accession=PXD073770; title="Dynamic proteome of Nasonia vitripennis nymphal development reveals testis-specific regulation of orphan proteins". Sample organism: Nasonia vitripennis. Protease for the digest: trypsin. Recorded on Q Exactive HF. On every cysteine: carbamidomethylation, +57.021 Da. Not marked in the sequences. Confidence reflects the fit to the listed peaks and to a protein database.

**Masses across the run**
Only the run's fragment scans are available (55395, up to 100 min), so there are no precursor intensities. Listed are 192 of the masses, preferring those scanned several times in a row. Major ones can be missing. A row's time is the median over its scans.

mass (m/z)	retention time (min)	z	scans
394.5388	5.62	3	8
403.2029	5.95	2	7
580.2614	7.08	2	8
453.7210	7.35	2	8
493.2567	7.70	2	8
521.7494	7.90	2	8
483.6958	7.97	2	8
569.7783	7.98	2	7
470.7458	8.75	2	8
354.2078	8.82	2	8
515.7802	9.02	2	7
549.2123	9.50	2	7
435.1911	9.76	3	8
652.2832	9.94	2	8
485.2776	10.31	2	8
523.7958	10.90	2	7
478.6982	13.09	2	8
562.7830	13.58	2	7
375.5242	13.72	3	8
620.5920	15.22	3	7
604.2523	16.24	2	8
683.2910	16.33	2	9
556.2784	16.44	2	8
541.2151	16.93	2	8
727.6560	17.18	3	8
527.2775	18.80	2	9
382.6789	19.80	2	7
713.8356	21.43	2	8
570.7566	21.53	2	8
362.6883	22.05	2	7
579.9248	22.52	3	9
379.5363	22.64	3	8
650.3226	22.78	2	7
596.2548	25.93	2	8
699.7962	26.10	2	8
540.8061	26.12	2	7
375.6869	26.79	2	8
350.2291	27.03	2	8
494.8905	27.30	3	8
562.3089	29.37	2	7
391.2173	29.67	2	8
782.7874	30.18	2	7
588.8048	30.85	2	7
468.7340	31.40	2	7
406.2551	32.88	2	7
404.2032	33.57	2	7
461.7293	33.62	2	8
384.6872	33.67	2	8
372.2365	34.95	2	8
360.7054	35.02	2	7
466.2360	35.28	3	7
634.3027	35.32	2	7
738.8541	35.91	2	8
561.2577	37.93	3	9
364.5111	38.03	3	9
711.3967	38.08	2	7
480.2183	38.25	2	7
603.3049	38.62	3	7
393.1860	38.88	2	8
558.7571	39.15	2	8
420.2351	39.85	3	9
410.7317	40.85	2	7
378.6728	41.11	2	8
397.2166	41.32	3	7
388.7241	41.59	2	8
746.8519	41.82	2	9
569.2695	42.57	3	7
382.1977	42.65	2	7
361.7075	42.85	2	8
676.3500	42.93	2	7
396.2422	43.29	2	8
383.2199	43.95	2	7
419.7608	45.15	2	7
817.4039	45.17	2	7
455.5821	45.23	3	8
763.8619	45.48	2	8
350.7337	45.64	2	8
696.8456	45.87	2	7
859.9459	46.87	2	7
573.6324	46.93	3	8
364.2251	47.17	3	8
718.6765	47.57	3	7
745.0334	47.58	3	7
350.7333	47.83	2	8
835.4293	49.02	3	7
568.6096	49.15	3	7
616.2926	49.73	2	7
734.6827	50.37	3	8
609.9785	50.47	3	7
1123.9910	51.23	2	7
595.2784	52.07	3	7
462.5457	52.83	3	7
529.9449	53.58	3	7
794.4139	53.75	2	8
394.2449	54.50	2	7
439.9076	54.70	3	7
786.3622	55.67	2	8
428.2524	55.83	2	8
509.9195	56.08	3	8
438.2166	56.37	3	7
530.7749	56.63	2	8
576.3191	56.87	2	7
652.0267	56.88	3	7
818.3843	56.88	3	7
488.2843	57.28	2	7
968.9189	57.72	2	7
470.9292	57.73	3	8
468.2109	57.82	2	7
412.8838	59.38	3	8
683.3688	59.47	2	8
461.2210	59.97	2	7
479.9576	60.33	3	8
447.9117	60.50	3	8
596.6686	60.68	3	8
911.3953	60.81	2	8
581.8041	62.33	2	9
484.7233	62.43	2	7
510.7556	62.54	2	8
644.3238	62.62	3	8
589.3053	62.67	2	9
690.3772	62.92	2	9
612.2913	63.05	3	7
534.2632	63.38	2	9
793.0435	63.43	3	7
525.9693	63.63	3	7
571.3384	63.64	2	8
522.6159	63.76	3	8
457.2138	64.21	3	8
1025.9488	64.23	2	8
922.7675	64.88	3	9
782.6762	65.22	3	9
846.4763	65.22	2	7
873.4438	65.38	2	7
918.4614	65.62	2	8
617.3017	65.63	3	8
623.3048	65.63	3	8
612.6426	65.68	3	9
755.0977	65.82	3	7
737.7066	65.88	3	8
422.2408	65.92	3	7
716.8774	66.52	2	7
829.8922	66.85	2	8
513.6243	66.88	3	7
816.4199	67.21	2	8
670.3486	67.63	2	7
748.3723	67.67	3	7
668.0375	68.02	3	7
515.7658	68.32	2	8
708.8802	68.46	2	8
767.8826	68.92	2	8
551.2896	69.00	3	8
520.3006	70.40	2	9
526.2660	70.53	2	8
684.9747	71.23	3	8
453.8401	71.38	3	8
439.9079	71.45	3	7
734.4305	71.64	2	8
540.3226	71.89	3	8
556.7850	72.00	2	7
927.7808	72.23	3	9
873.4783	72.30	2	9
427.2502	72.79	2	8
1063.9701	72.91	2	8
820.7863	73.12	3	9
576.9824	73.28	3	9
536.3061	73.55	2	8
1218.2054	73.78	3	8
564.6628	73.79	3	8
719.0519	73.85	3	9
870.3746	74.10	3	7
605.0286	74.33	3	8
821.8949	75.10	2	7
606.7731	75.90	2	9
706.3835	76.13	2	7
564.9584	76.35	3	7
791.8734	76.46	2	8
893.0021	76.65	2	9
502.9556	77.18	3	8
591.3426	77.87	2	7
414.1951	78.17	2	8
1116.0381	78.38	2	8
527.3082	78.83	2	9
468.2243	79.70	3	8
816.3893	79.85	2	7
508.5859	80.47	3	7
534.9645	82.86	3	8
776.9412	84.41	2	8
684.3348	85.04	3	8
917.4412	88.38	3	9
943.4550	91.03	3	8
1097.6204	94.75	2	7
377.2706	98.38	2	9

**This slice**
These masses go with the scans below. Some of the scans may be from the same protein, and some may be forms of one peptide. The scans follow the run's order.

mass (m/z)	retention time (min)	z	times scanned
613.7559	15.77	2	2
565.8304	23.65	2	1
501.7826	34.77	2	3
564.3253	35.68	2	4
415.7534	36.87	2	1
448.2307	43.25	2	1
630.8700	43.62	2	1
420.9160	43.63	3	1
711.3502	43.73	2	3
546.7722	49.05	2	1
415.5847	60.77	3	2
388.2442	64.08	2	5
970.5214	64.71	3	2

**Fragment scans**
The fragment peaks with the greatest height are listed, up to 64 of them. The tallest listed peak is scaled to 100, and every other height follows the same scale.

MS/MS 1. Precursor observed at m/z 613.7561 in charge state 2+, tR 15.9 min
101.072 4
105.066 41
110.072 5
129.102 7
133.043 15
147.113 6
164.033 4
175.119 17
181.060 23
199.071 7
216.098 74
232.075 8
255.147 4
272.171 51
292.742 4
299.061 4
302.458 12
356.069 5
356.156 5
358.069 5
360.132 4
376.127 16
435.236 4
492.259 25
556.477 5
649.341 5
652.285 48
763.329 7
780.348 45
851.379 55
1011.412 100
Proposed peptide: SQCAQCGYPR
Match probability: 99%
Source protein: Ribosomal protein L37 (100119072, A0A7M7G6C2)
Interpreted peaks: 101.072: imm Q, 133.043: imm C(cam), 175.119: y1, 199.071: b2-NH3, 216.098: b2, 232.075: internal-CA, 255.147: y2-NH3, 272.171: y2, 360.132: internal-QCA, 376.127: b3, 435.236: y3, 492.259: y4, 652.285: y5, 763.329: y6-NH3, 780.348: y6, 851.379: y7, 1011.412: y8

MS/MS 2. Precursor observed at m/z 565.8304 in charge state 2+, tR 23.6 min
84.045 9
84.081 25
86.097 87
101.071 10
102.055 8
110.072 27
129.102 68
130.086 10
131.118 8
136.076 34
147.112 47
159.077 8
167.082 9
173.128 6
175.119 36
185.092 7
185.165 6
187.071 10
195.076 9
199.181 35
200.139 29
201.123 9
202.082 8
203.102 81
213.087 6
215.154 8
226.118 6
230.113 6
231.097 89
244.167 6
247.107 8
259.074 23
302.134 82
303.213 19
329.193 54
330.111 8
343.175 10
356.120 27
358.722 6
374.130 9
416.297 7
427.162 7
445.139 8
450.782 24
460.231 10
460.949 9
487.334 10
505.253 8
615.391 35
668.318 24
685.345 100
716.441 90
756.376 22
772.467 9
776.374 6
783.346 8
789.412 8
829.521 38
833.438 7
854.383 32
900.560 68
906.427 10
Proposed peptide: TEALTQAIRK
Match probability: 99%
Source protein: RuvB-like helicase (100122898, A0A7M7H228)
Interpreted peaks: 84.045: imm E-H2O, 84.081: imm K-NH3, 86.097: imm L/I, 101.071: imm Q, 102.055: imm E, 129.102: y1-H2O, 130.086: y1-NH3, 147.112: y1, 203.102: a2, 213.087: b2-H2O, 230.113: internal-TQ, 231.097: b2, 302.134: b3, 303.213: y2, 358.722: y6^2, 416.297: y3, 450.782: y8^2, 487.334: y4, 615.391: y5, 716.441: y6, 829.521: y7, 900.560: y8
Probable second peptide in the scan: SGGGDAPQMPGR [z=2] - 175.119: y1, 202.082: b3, 329.193: y3, 374.130: b5, 460.231: y4, 685.345: y6, 756.376: y7

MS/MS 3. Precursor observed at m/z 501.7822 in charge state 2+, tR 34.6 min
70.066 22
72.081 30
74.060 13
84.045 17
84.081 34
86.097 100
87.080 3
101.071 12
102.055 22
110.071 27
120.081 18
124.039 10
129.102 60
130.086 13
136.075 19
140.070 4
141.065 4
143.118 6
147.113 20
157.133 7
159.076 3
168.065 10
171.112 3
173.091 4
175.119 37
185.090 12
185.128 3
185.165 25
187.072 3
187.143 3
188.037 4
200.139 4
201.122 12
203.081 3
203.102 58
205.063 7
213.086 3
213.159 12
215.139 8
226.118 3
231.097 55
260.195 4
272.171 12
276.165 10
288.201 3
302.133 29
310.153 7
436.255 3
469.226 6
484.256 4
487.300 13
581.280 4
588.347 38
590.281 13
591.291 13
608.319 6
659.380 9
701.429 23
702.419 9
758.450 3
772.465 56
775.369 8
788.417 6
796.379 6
Compared with scan 2, this peptide measures about 128.10 Da lighter. Recurring here: scan 2's b2 and b3. Shifted by that mass: scan 2's y2 to 175.119 (y1 here), y3 to 288.201 (y2 here), y5 to 487.300 (y4 here), y6 to 588.347 (y5 here), y7 to 701.429 (y6 here).
Proposed peptide: TEALTQAIR
Match probability: 99%
Source protein: RuvB-like helicase (100122898, A0A7M7H228)
Interpreted peaks: 74.060: a1, 84.045: imm E-H2O, 86.097: imm L/I, 101.071: imm Q, 102.055: imm E, 157.133: internal-AL-CO, 175.119: y1, 185.128: internal-AL, 187.143: internal-LT-CO, 203.102: a2, 213.086: b2-H2O, 215.139: internal-LT, 231.097: b2, 288.201: y2, 302.133: b3, 487.300: y4, 588.347: y5, 701.429: y6, 772.465: y7

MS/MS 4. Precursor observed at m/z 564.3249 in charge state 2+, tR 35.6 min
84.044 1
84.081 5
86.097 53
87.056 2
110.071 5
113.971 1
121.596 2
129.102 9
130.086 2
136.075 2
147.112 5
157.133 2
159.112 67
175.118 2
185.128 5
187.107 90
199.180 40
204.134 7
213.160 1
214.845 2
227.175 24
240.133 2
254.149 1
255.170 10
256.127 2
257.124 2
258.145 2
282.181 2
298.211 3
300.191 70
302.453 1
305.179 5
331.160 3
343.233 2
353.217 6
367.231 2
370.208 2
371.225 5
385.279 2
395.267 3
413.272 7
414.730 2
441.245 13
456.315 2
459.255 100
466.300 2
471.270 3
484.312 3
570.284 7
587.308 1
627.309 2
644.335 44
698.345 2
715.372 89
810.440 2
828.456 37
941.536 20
Proposed peptide: SVLLAGQPGTGK
Match probability: 99%
Source protein: RuvB-like helicase (100122898, A0A7M7H228)
Interpreted peaks: 84.044: imm Q-NH3, 84.081: imm K-NH3, 86.097: imm L/I, 129.102: y1-H2O, 130.086: y1-NH3, 147.112: y1, 157.133: internal-LA-CO, 159.112: a2, 185.128: internal-LA, 187.107: b2, 199.180: internal-LL-CO, 204.134: y2, 213.160: internal-VL, 227.175: internal-LL, 256.127: internal-PGT, 257.124: internal-AGQ, 282.181: b3-H2O, 298.211: internal-LLA, 300.191: b3, 305.179: y3, 370.208: internal-LAGQ, 385.279: a4, 395.267: b4-H2O, 413.272: b4, 414.730: y9^2, 441.245: y5-H2O, 456.315: a5, 459.255: y5, 466.300: b5-H2O, 471.270: y10^2, 484.312: b5, 570.284: y6-NH3, 587.308: y6, 627.309: y7-NH3, 644.335: y7, 698.345: y8-NH3, 715.372: y8, 810.440: y9-H2O, 828.456: y9, 941.536: y10

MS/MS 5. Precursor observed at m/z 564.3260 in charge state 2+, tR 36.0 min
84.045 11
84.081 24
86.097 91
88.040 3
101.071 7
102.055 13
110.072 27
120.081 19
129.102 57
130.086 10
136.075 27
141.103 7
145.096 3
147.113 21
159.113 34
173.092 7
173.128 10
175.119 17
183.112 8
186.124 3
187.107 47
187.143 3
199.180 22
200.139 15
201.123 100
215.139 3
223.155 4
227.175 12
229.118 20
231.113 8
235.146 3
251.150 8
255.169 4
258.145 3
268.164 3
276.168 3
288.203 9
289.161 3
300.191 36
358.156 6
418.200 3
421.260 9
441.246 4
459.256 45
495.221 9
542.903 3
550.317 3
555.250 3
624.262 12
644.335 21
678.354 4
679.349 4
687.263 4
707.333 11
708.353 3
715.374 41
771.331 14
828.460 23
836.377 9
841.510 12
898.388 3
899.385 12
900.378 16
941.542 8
The same precursor as scan 4 and at about the same time. The peaks in common include scan 4's b2, b3, y1, y5, y7, y8, y9 and y10.
Proposed peptide: SVLLAGQPGTGK
Match probability: 99%
Source protein: RuvB-like helicase (100122898, A0A7M7H228)
Interpreted peaks: 84.045: imm Q-NH3, 84.081: imm K-NH3, 86.097: imm L/I, 101.071: imm Q, 129.102: y1-H2O, 130.086: y1-NH3, 147.113: y1, 159.113: a2, 186.124: y2-H2O, 187.107: b2, 300.191: b3, 441.246: y5-H2O, 459.256: y5, 644.335: y7, 715.374: y8, 828.460: y9, 941.542: y10

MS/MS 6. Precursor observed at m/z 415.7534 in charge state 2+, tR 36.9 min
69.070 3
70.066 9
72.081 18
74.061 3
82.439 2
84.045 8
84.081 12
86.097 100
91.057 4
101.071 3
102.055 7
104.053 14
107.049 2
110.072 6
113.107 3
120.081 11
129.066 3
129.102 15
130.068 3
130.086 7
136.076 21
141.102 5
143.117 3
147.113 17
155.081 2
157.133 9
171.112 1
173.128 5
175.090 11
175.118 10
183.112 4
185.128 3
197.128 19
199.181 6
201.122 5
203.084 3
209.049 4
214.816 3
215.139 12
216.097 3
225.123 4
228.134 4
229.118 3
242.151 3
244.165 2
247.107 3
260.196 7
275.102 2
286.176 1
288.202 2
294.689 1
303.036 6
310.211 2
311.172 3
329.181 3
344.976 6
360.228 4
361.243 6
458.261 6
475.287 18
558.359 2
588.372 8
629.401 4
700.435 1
Proposed peptide: ELINTIK
Match probability: 90%
Source protein: K Homology domain-containing protein (A0A7M7QJJ6)
Interpreted peaks: 74.061: imm T, 84.045: imm E-H2O, 84.081: imm K-NH3, 86.097: imm L/I, 102.055: a1, 129.102: y1-H2O, 130.086: y1-NH3, 147.113: y1, 215.139: a2, 216.097: internal-NT, 225.123: b2-H2O, 228.134: internal-IN, 260.196: y2, 286.176: y5-NH3^2, 294.689: y5^2, 311.172: internal-INT-H2O, 329.181: internal-INT, 361.243: y3, 458.261: y4-NH3, 475.287: y4, 588.372: y5

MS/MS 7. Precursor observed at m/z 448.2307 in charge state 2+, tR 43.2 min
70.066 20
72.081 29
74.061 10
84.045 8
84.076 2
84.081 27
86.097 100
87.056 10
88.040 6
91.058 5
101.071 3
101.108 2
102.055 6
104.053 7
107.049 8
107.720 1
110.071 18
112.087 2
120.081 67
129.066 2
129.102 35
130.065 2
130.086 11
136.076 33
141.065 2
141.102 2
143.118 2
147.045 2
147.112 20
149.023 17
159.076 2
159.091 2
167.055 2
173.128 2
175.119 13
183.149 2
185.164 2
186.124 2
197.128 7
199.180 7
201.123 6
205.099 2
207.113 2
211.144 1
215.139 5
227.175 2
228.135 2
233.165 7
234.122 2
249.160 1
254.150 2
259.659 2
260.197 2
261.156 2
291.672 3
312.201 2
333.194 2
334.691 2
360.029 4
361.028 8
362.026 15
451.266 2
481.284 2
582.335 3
Proposed peptide: unidentified

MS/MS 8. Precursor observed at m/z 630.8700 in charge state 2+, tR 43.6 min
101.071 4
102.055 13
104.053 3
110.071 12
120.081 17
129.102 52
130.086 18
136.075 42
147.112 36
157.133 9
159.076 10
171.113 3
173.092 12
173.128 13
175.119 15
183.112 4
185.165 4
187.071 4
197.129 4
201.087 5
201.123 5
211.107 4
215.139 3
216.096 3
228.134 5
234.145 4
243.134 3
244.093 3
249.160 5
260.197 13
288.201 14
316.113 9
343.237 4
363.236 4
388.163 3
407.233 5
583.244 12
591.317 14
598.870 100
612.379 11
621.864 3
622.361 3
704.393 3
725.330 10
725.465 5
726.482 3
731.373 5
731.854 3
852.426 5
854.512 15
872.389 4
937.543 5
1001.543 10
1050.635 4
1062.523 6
Proposed peptide: RATGIILEM[+15.9949]IK
Match probability: 99%
Source protein: RuvB-like helicase (100122898, A0A7M7H228)
Interpreted peaks: 102.055: imm E, 104.053: imm M, 129.102: y1-H2O, 130.086: y1-NH3, 147.112: y1, 260.197: y2, 363.236: b7^2, 407.233: y3, 598.870: precursor-CH4SO^2, 612.379: b6, 621.864: precursor-H2O^2, 622.361: precursor-NH3^2, 725.465: b7, 854.512: b8, 937.543: b9-CH4SO, 1001.543: b9, 1050.635: b10-CH4SO

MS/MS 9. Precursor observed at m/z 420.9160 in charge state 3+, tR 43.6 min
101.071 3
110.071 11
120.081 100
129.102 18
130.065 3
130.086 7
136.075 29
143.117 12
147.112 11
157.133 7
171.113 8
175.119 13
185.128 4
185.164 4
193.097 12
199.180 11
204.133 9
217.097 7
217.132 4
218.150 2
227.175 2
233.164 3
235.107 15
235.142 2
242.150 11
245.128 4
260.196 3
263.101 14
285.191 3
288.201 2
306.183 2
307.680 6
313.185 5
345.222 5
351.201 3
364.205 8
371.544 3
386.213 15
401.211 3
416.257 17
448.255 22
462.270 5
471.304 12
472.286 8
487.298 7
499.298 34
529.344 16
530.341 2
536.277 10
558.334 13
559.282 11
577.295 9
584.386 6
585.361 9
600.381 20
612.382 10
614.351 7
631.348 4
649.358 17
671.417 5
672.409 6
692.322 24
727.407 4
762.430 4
The same neutral mass as scan 8, at another charge and at about the same time. The peaks in common include that scan's b6, y1 and y2.
Proposed peptide: RATGIILEM[+15.9949]IK
Match probability: 99%
Source protein: RuvB-like helicase (100122898, A0A7M7H228)
Interpreted peaks: 129.102: y1-H2O, 130.086: y1-NH3, 147.112: y1, 260.196: y2, 386.213: b4, 471.304: a5, 499.298: b5, 536.277: y4, 584.386: a6, 585.361: y5-CH4SO, 612.382: b6, 631.348: y5-H2O, 649.358: y5
Probable second peptide in the scan: AGLAIAAVR [z=2] - 175.119: y1, 242.150: b3, 313.185: b4, 345.222: y3, 416.257: y4, 529.344: y5, 600.381: y6

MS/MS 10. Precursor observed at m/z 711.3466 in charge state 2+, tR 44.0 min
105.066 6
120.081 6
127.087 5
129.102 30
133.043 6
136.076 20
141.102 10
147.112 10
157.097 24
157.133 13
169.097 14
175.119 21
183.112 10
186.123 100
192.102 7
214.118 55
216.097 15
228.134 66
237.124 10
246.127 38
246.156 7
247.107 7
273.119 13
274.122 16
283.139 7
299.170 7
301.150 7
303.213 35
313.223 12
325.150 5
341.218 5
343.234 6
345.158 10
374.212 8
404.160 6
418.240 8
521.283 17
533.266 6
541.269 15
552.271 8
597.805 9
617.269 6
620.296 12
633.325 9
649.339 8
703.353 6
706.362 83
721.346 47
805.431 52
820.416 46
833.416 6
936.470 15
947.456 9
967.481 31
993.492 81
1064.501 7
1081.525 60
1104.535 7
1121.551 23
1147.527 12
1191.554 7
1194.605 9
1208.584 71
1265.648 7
Proposed peptide: NVSQGMVGQFQAR
Match probability: 90%
Source protein: RuvB-like helicase (100122898, A0A7M7H228)
Interpreted peaks: 120.081: imm F, 129.102: internal-VG-CO, 157.097: internal-VG, 175.119: y1, 186.123: a2, 214.118: b2, 216.097: internal-SQ, 246.156: y2, 273.119: internal-SQG, 283.139: b3-H2O, 301.150: b3, 345.158: internal-GMVG, 374.212: y3, 404.160: internal-SQGM, 521.283: y4, 617.269: b6, 649.339: y5, 706.362: y6, 805.431: y7, 936.470: y8, 993.492: y9, 1121.551: y10, 1191.554: y11-NH3, 1208.584: y11

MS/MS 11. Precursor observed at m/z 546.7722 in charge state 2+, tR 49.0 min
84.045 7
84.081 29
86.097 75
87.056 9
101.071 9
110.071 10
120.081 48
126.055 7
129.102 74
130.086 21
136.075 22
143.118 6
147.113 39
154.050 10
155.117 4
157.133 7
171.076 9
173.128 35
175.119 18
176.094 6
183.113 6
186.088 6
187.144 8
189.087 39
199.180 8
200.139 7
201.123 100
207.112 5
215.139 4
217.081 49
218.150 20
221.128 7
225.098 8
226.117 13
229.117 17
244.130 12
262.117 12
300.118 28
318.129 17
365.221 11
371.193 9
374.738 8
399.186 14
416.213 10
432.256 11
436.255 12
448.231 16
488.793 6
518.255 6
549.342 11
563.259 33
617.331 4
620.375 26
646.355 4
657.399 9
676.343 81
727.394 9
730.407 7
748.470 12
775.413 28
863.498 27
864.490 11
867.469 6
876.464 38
Proposed peptide: SETVLDCIR
Match probability: 99%
Source protein: K Homology domain-containing protein (A0A7M7QJJ6)
Interpreted peaks: 84.045: imm E-H2O, 86.097: imm L/I, 175.119: y1, 189.087: a2, 217.081: b2, 300.118: b3-H2O, 318.129: b3, 399.186: b4-H2O, 448.231: y3, 563.259: y4, 676.343: y5, 775.413: y6, 876.464: y7
Probable second peptide in the scan: DIDKALAFAK [z=2] - 147.113: y1, 218.150: y2, 229.117: b2, 436.255: y4, 549.342: y5, 620.375: y6, 727.394: b7, 748.470: y7, 863.498: y8

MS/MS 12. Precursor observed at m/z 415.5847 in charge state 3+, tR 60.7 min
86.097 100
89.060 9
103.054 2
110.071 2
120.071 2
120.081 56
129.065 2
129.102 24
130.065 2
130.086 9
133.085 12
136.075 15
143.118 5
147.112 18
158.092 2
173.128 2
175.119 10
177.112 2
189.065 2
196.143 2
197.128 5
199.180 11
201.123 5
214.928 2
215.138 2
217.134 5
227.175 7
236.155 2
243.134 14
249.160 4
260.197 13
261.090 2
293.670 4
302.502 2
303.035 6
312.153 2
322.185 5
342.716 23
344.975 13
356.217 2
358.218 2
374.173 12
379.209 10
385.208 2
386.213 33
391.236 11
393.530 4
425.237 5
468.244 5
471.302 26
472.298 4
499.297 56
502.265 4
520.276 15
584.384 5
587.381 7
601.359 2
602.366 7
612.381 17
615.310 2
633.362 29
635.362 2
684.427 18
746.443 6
Relative to scan 8, the neutral mass is about 15.99 Da lighter. The peaks in common include scan 8's b6, y1 and y2. Moved by the same mass: that scan's y3 to 391.236.
Proposed peptide: RATGIILEMIK
Match probability: 99%
Source protein: RuvB-like helicase (100122898, A0A7M7H228)
Interpreted peaks: 86.097: imm L/I, 129.102: y1-H2O, 130.086: y1-NH3, 147.112: y1, 199.180: internal-II-CO, 215.138: internal-LE-CO, 227.175: internal-II, 243.134: internal-LE, 260.197: y2, 261.090: internal-EM, 356.217: internal-ILE, 358.218: a4, 374.173: internal-LEM, 386.213: b4, 391.236: y3, 471.302: a5, 499.297: b5, 502.265: y4-H2O, 520.276: y4, 584.384: a6, 612.381: b6, 633.362: y5, 746.443: y6

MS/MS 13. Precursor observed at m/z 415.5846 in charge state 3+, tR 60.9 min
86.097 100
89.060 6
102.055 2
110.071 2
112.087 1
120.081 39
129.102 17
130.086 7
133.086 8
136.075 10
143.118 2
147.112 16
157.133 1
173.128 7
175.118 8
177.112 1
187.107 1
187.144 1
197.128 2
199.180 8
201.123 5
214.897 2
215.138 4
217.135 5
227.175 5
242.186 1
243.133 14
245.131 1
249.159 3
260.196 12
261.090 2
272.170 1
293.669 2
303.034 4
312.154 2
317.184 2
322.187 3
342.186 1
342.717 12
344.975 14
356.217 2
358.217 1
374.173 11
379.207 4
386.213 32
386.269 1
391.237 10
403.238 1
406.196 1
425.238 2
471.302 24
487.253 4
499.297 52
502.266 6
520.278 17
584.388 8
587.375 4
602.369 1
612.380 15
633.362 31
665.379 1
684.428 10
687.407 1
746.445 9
Same precursor as scan 12 and at about the same time. The peaks in common include scan 12's b5, b6, y1, y2, y3, y4, y5 and y6.
Proposed peptide: RATGIILEMIK
Match probability: 99%
Source protein: RuvB-like helicase (100122898, A0A7M7H228)
Interpreted peaks: 86.097: imm L/I, 102.055: imm E, 112.087: imm R-NH3, 129.102: y1-H2O, 130.086: y1-NH3, 147.112: y1, 199.180: internal-II-CO, 215.138: internal-LE-CO, 217.135: internal-MI-CO, 227.175: internal-II, 242.186: y2-H2O, 243.133: internal-LE, 245.131: internal-MI, 260.196: y2, 261.090: internal-EM, 317.184: y5^2, 356.217: internal-ILE, 358.217: a4, 374.173: internal-LEM, 386.213: b4, 391.237: y3, 471.302: a5, 487.253: internal-ILEM, 499.297: b5, 502.266: y4-H2O, 520.278: y4, 584.388: a6, 612.380: b6, 633.362: y5, 746.445: y6

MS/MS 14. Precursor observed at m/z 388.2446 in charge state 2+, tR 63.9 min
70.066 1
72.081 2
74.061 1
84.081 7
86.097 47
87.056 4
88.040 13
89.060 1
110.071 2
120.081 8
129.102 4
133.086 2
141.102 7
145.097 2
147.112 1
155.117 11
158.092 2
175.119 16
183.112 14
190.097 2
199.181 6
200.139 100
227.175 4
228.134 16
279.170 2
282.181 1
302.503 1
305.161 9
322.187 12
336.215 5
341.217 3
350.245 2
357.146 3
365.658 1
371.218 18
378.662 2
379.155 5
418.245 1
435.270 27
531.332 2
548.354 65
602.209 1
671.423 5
Proposed peptide: unknown

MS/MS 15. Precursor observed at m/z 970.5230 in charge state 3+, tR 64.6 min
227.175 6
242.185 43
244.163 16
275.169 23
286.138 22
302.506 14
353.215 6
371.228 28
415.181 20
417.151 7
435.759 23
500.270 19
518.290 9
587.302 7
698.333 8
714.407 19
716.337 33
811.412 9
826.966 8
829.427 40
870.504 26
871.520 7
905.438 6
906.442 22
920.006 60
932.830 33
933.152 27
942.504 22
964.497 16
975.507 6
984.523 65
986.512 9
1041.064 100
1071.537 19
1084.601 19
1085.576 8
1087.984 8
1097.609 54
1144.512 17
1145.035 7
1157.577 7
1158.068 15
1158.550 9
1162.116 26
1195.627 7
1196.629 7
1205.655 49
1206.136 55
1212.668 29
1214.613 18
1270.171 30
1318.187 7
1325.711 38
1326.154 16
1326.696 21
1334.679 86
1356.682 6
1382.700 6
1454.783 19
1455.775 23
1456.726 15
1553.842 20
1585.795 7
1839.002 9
Proposed peptide: IKEESEIIEGEVVEIQVDRPVSGVGAK
Match probability: 99%
Source protein: RuvB-like helicase (100122898, A0A7M7H228)
Interpreted peaks: 227.175: internal-II, 242.185: b2, 275.169: y3, 286.138: internal-GEV, 353.215: b3-H2O, 371.228: b3, 415.181: internal-EGEV, 435.759: y9^2, 500.270: b4, 518.290: y6, 587.302: b5, 698.333: b6-H2O, 714.407: y8, 716.337: b6, 811.412: b7-H2O, 826.966: y16^2, 829.427: b7, 870.504: y9, 920.006: y18^2, 942.504: b8, 964.497: precursor-H2O^3, 975.507: y19-H2O^2, 984.523: y19^2, 1041.064: y20^2, 1071.537: b9, 1084.601: y11, 1097.609: y21^2, 1162.116: y22^2, 1195.627: y12-NH3, 1196.629: b21^2, 1205.655: y23^2, 1212.668: y12, 1270.171: y24^2, 1318.187: b24^2, 1326.154: y25-NH3^2, 1334.679: y25^2, 1356.682: b12, 1454.783: y14, 1455.775: b13, 1553.842: y15, 1839.002: y18

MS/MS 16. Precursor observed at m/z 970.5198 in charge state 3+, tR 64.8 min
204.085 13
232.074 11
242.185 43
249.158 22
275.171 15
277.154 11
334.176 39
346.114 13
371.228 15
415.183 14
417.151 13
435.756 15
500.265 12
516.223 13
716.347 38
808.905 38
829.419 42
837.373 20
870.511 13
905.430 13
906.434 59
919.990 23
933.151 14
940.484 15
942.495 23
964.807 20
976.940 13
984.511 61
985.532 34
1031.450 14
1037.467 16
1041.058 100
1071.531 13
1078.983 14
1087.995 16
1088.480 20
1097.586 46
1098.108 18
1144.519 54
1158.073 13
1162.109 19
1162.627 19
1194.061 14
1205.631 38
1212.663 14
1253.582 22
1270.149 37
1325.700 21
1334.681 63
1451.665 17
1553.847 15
Same precursor as scan 15 and at about the same time. The peaks in common include that scan's y18^2, y19^2, y20^2, y21^2, y22^2, y23^2, y24^2 and y25^2.
Proposed peptide: IKEESEIIEGEVVEIQVDRPVSGVGAK
Match probability: 99%
Source protein: RuvB-like helicase (100122898, A0A7M7H228)
Interpreted peaks: 242.185: b2, 275.171: y3, 371.228: b3, 435.756: y9^2, 500.265: b4, 716.347: b6, 829.419: b7, 870.511: y9, 919.990: y18^2, 942.495: b8, 984.511: y19^2, 985.532: y10, 1041.058: y20^2, 1071.531: b9, 1097.586: y21^2, 1162.109: y22^2, 1205.631: y23^2, 1212.663: y12, 1270.149: y24^2, 1325.700: y25-H2O^2, 1334.681: y25^2, 1553.847: y15

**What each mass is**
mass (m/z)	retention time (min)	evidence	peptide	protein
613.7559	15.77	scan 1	SQCAQCGYPR	Ribosomal protein L37 (A0A7M7G6C2)
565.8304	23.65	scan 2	TEALTQAIRK	RuvB-like helicase (A0A7M7H228)
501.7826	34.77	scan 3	TEALTQAIR	RuvB-like helicase (A0A7M7H228)
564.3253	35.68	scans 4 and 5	SVLLAGQPGTGK	RuvB-like helicase (A0A7M7H228)
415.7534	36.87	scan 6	ELINTIK	K Homology domain-containing protein (A0A7M7QJJ6)
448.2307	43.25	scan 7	unknown	-
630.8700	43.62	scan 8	RATGIILEM[+15.9949]IK	RuvB-like helicase (A0A7M7H228)
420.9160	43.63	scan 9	RATGIILEM[+15.9949]IK	RuvB-like helicase (A0A7M7H228)
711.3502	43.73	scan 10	NVSQGMVGQFQAR	RuvB-like helicase (A0A7M7H228)
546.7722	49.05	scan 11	SETVLDCIR	K Homology domain-containing protein (A0A7M7QJJ6)
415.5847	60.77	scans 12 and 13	RATGIILEMIK	RuvB-like helicase (A0A7M7H228)
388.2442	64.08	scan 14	unknown	-
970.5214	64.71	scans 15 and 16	IKEESEIIEGEVVEIQVDRPVSGVGAK	RuvB-like helicase (A0A7M7H228)

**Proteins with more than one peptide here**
- Scans 2, 3, 4, 5, 8, 9, 10, 12, 13, 15 and 16: 6 peptides of RuvB-like helicase (100122898, A0A7M7H228). These scans cover residues 45-68, 76-87, 120-129 and 135-161 of its 468 residues.
- Scans 6 and 11: 2 peptides of K Homology domain-containing protein (A0A7M7QJJ6). These scans cover residues 159-174 of its 524 residues.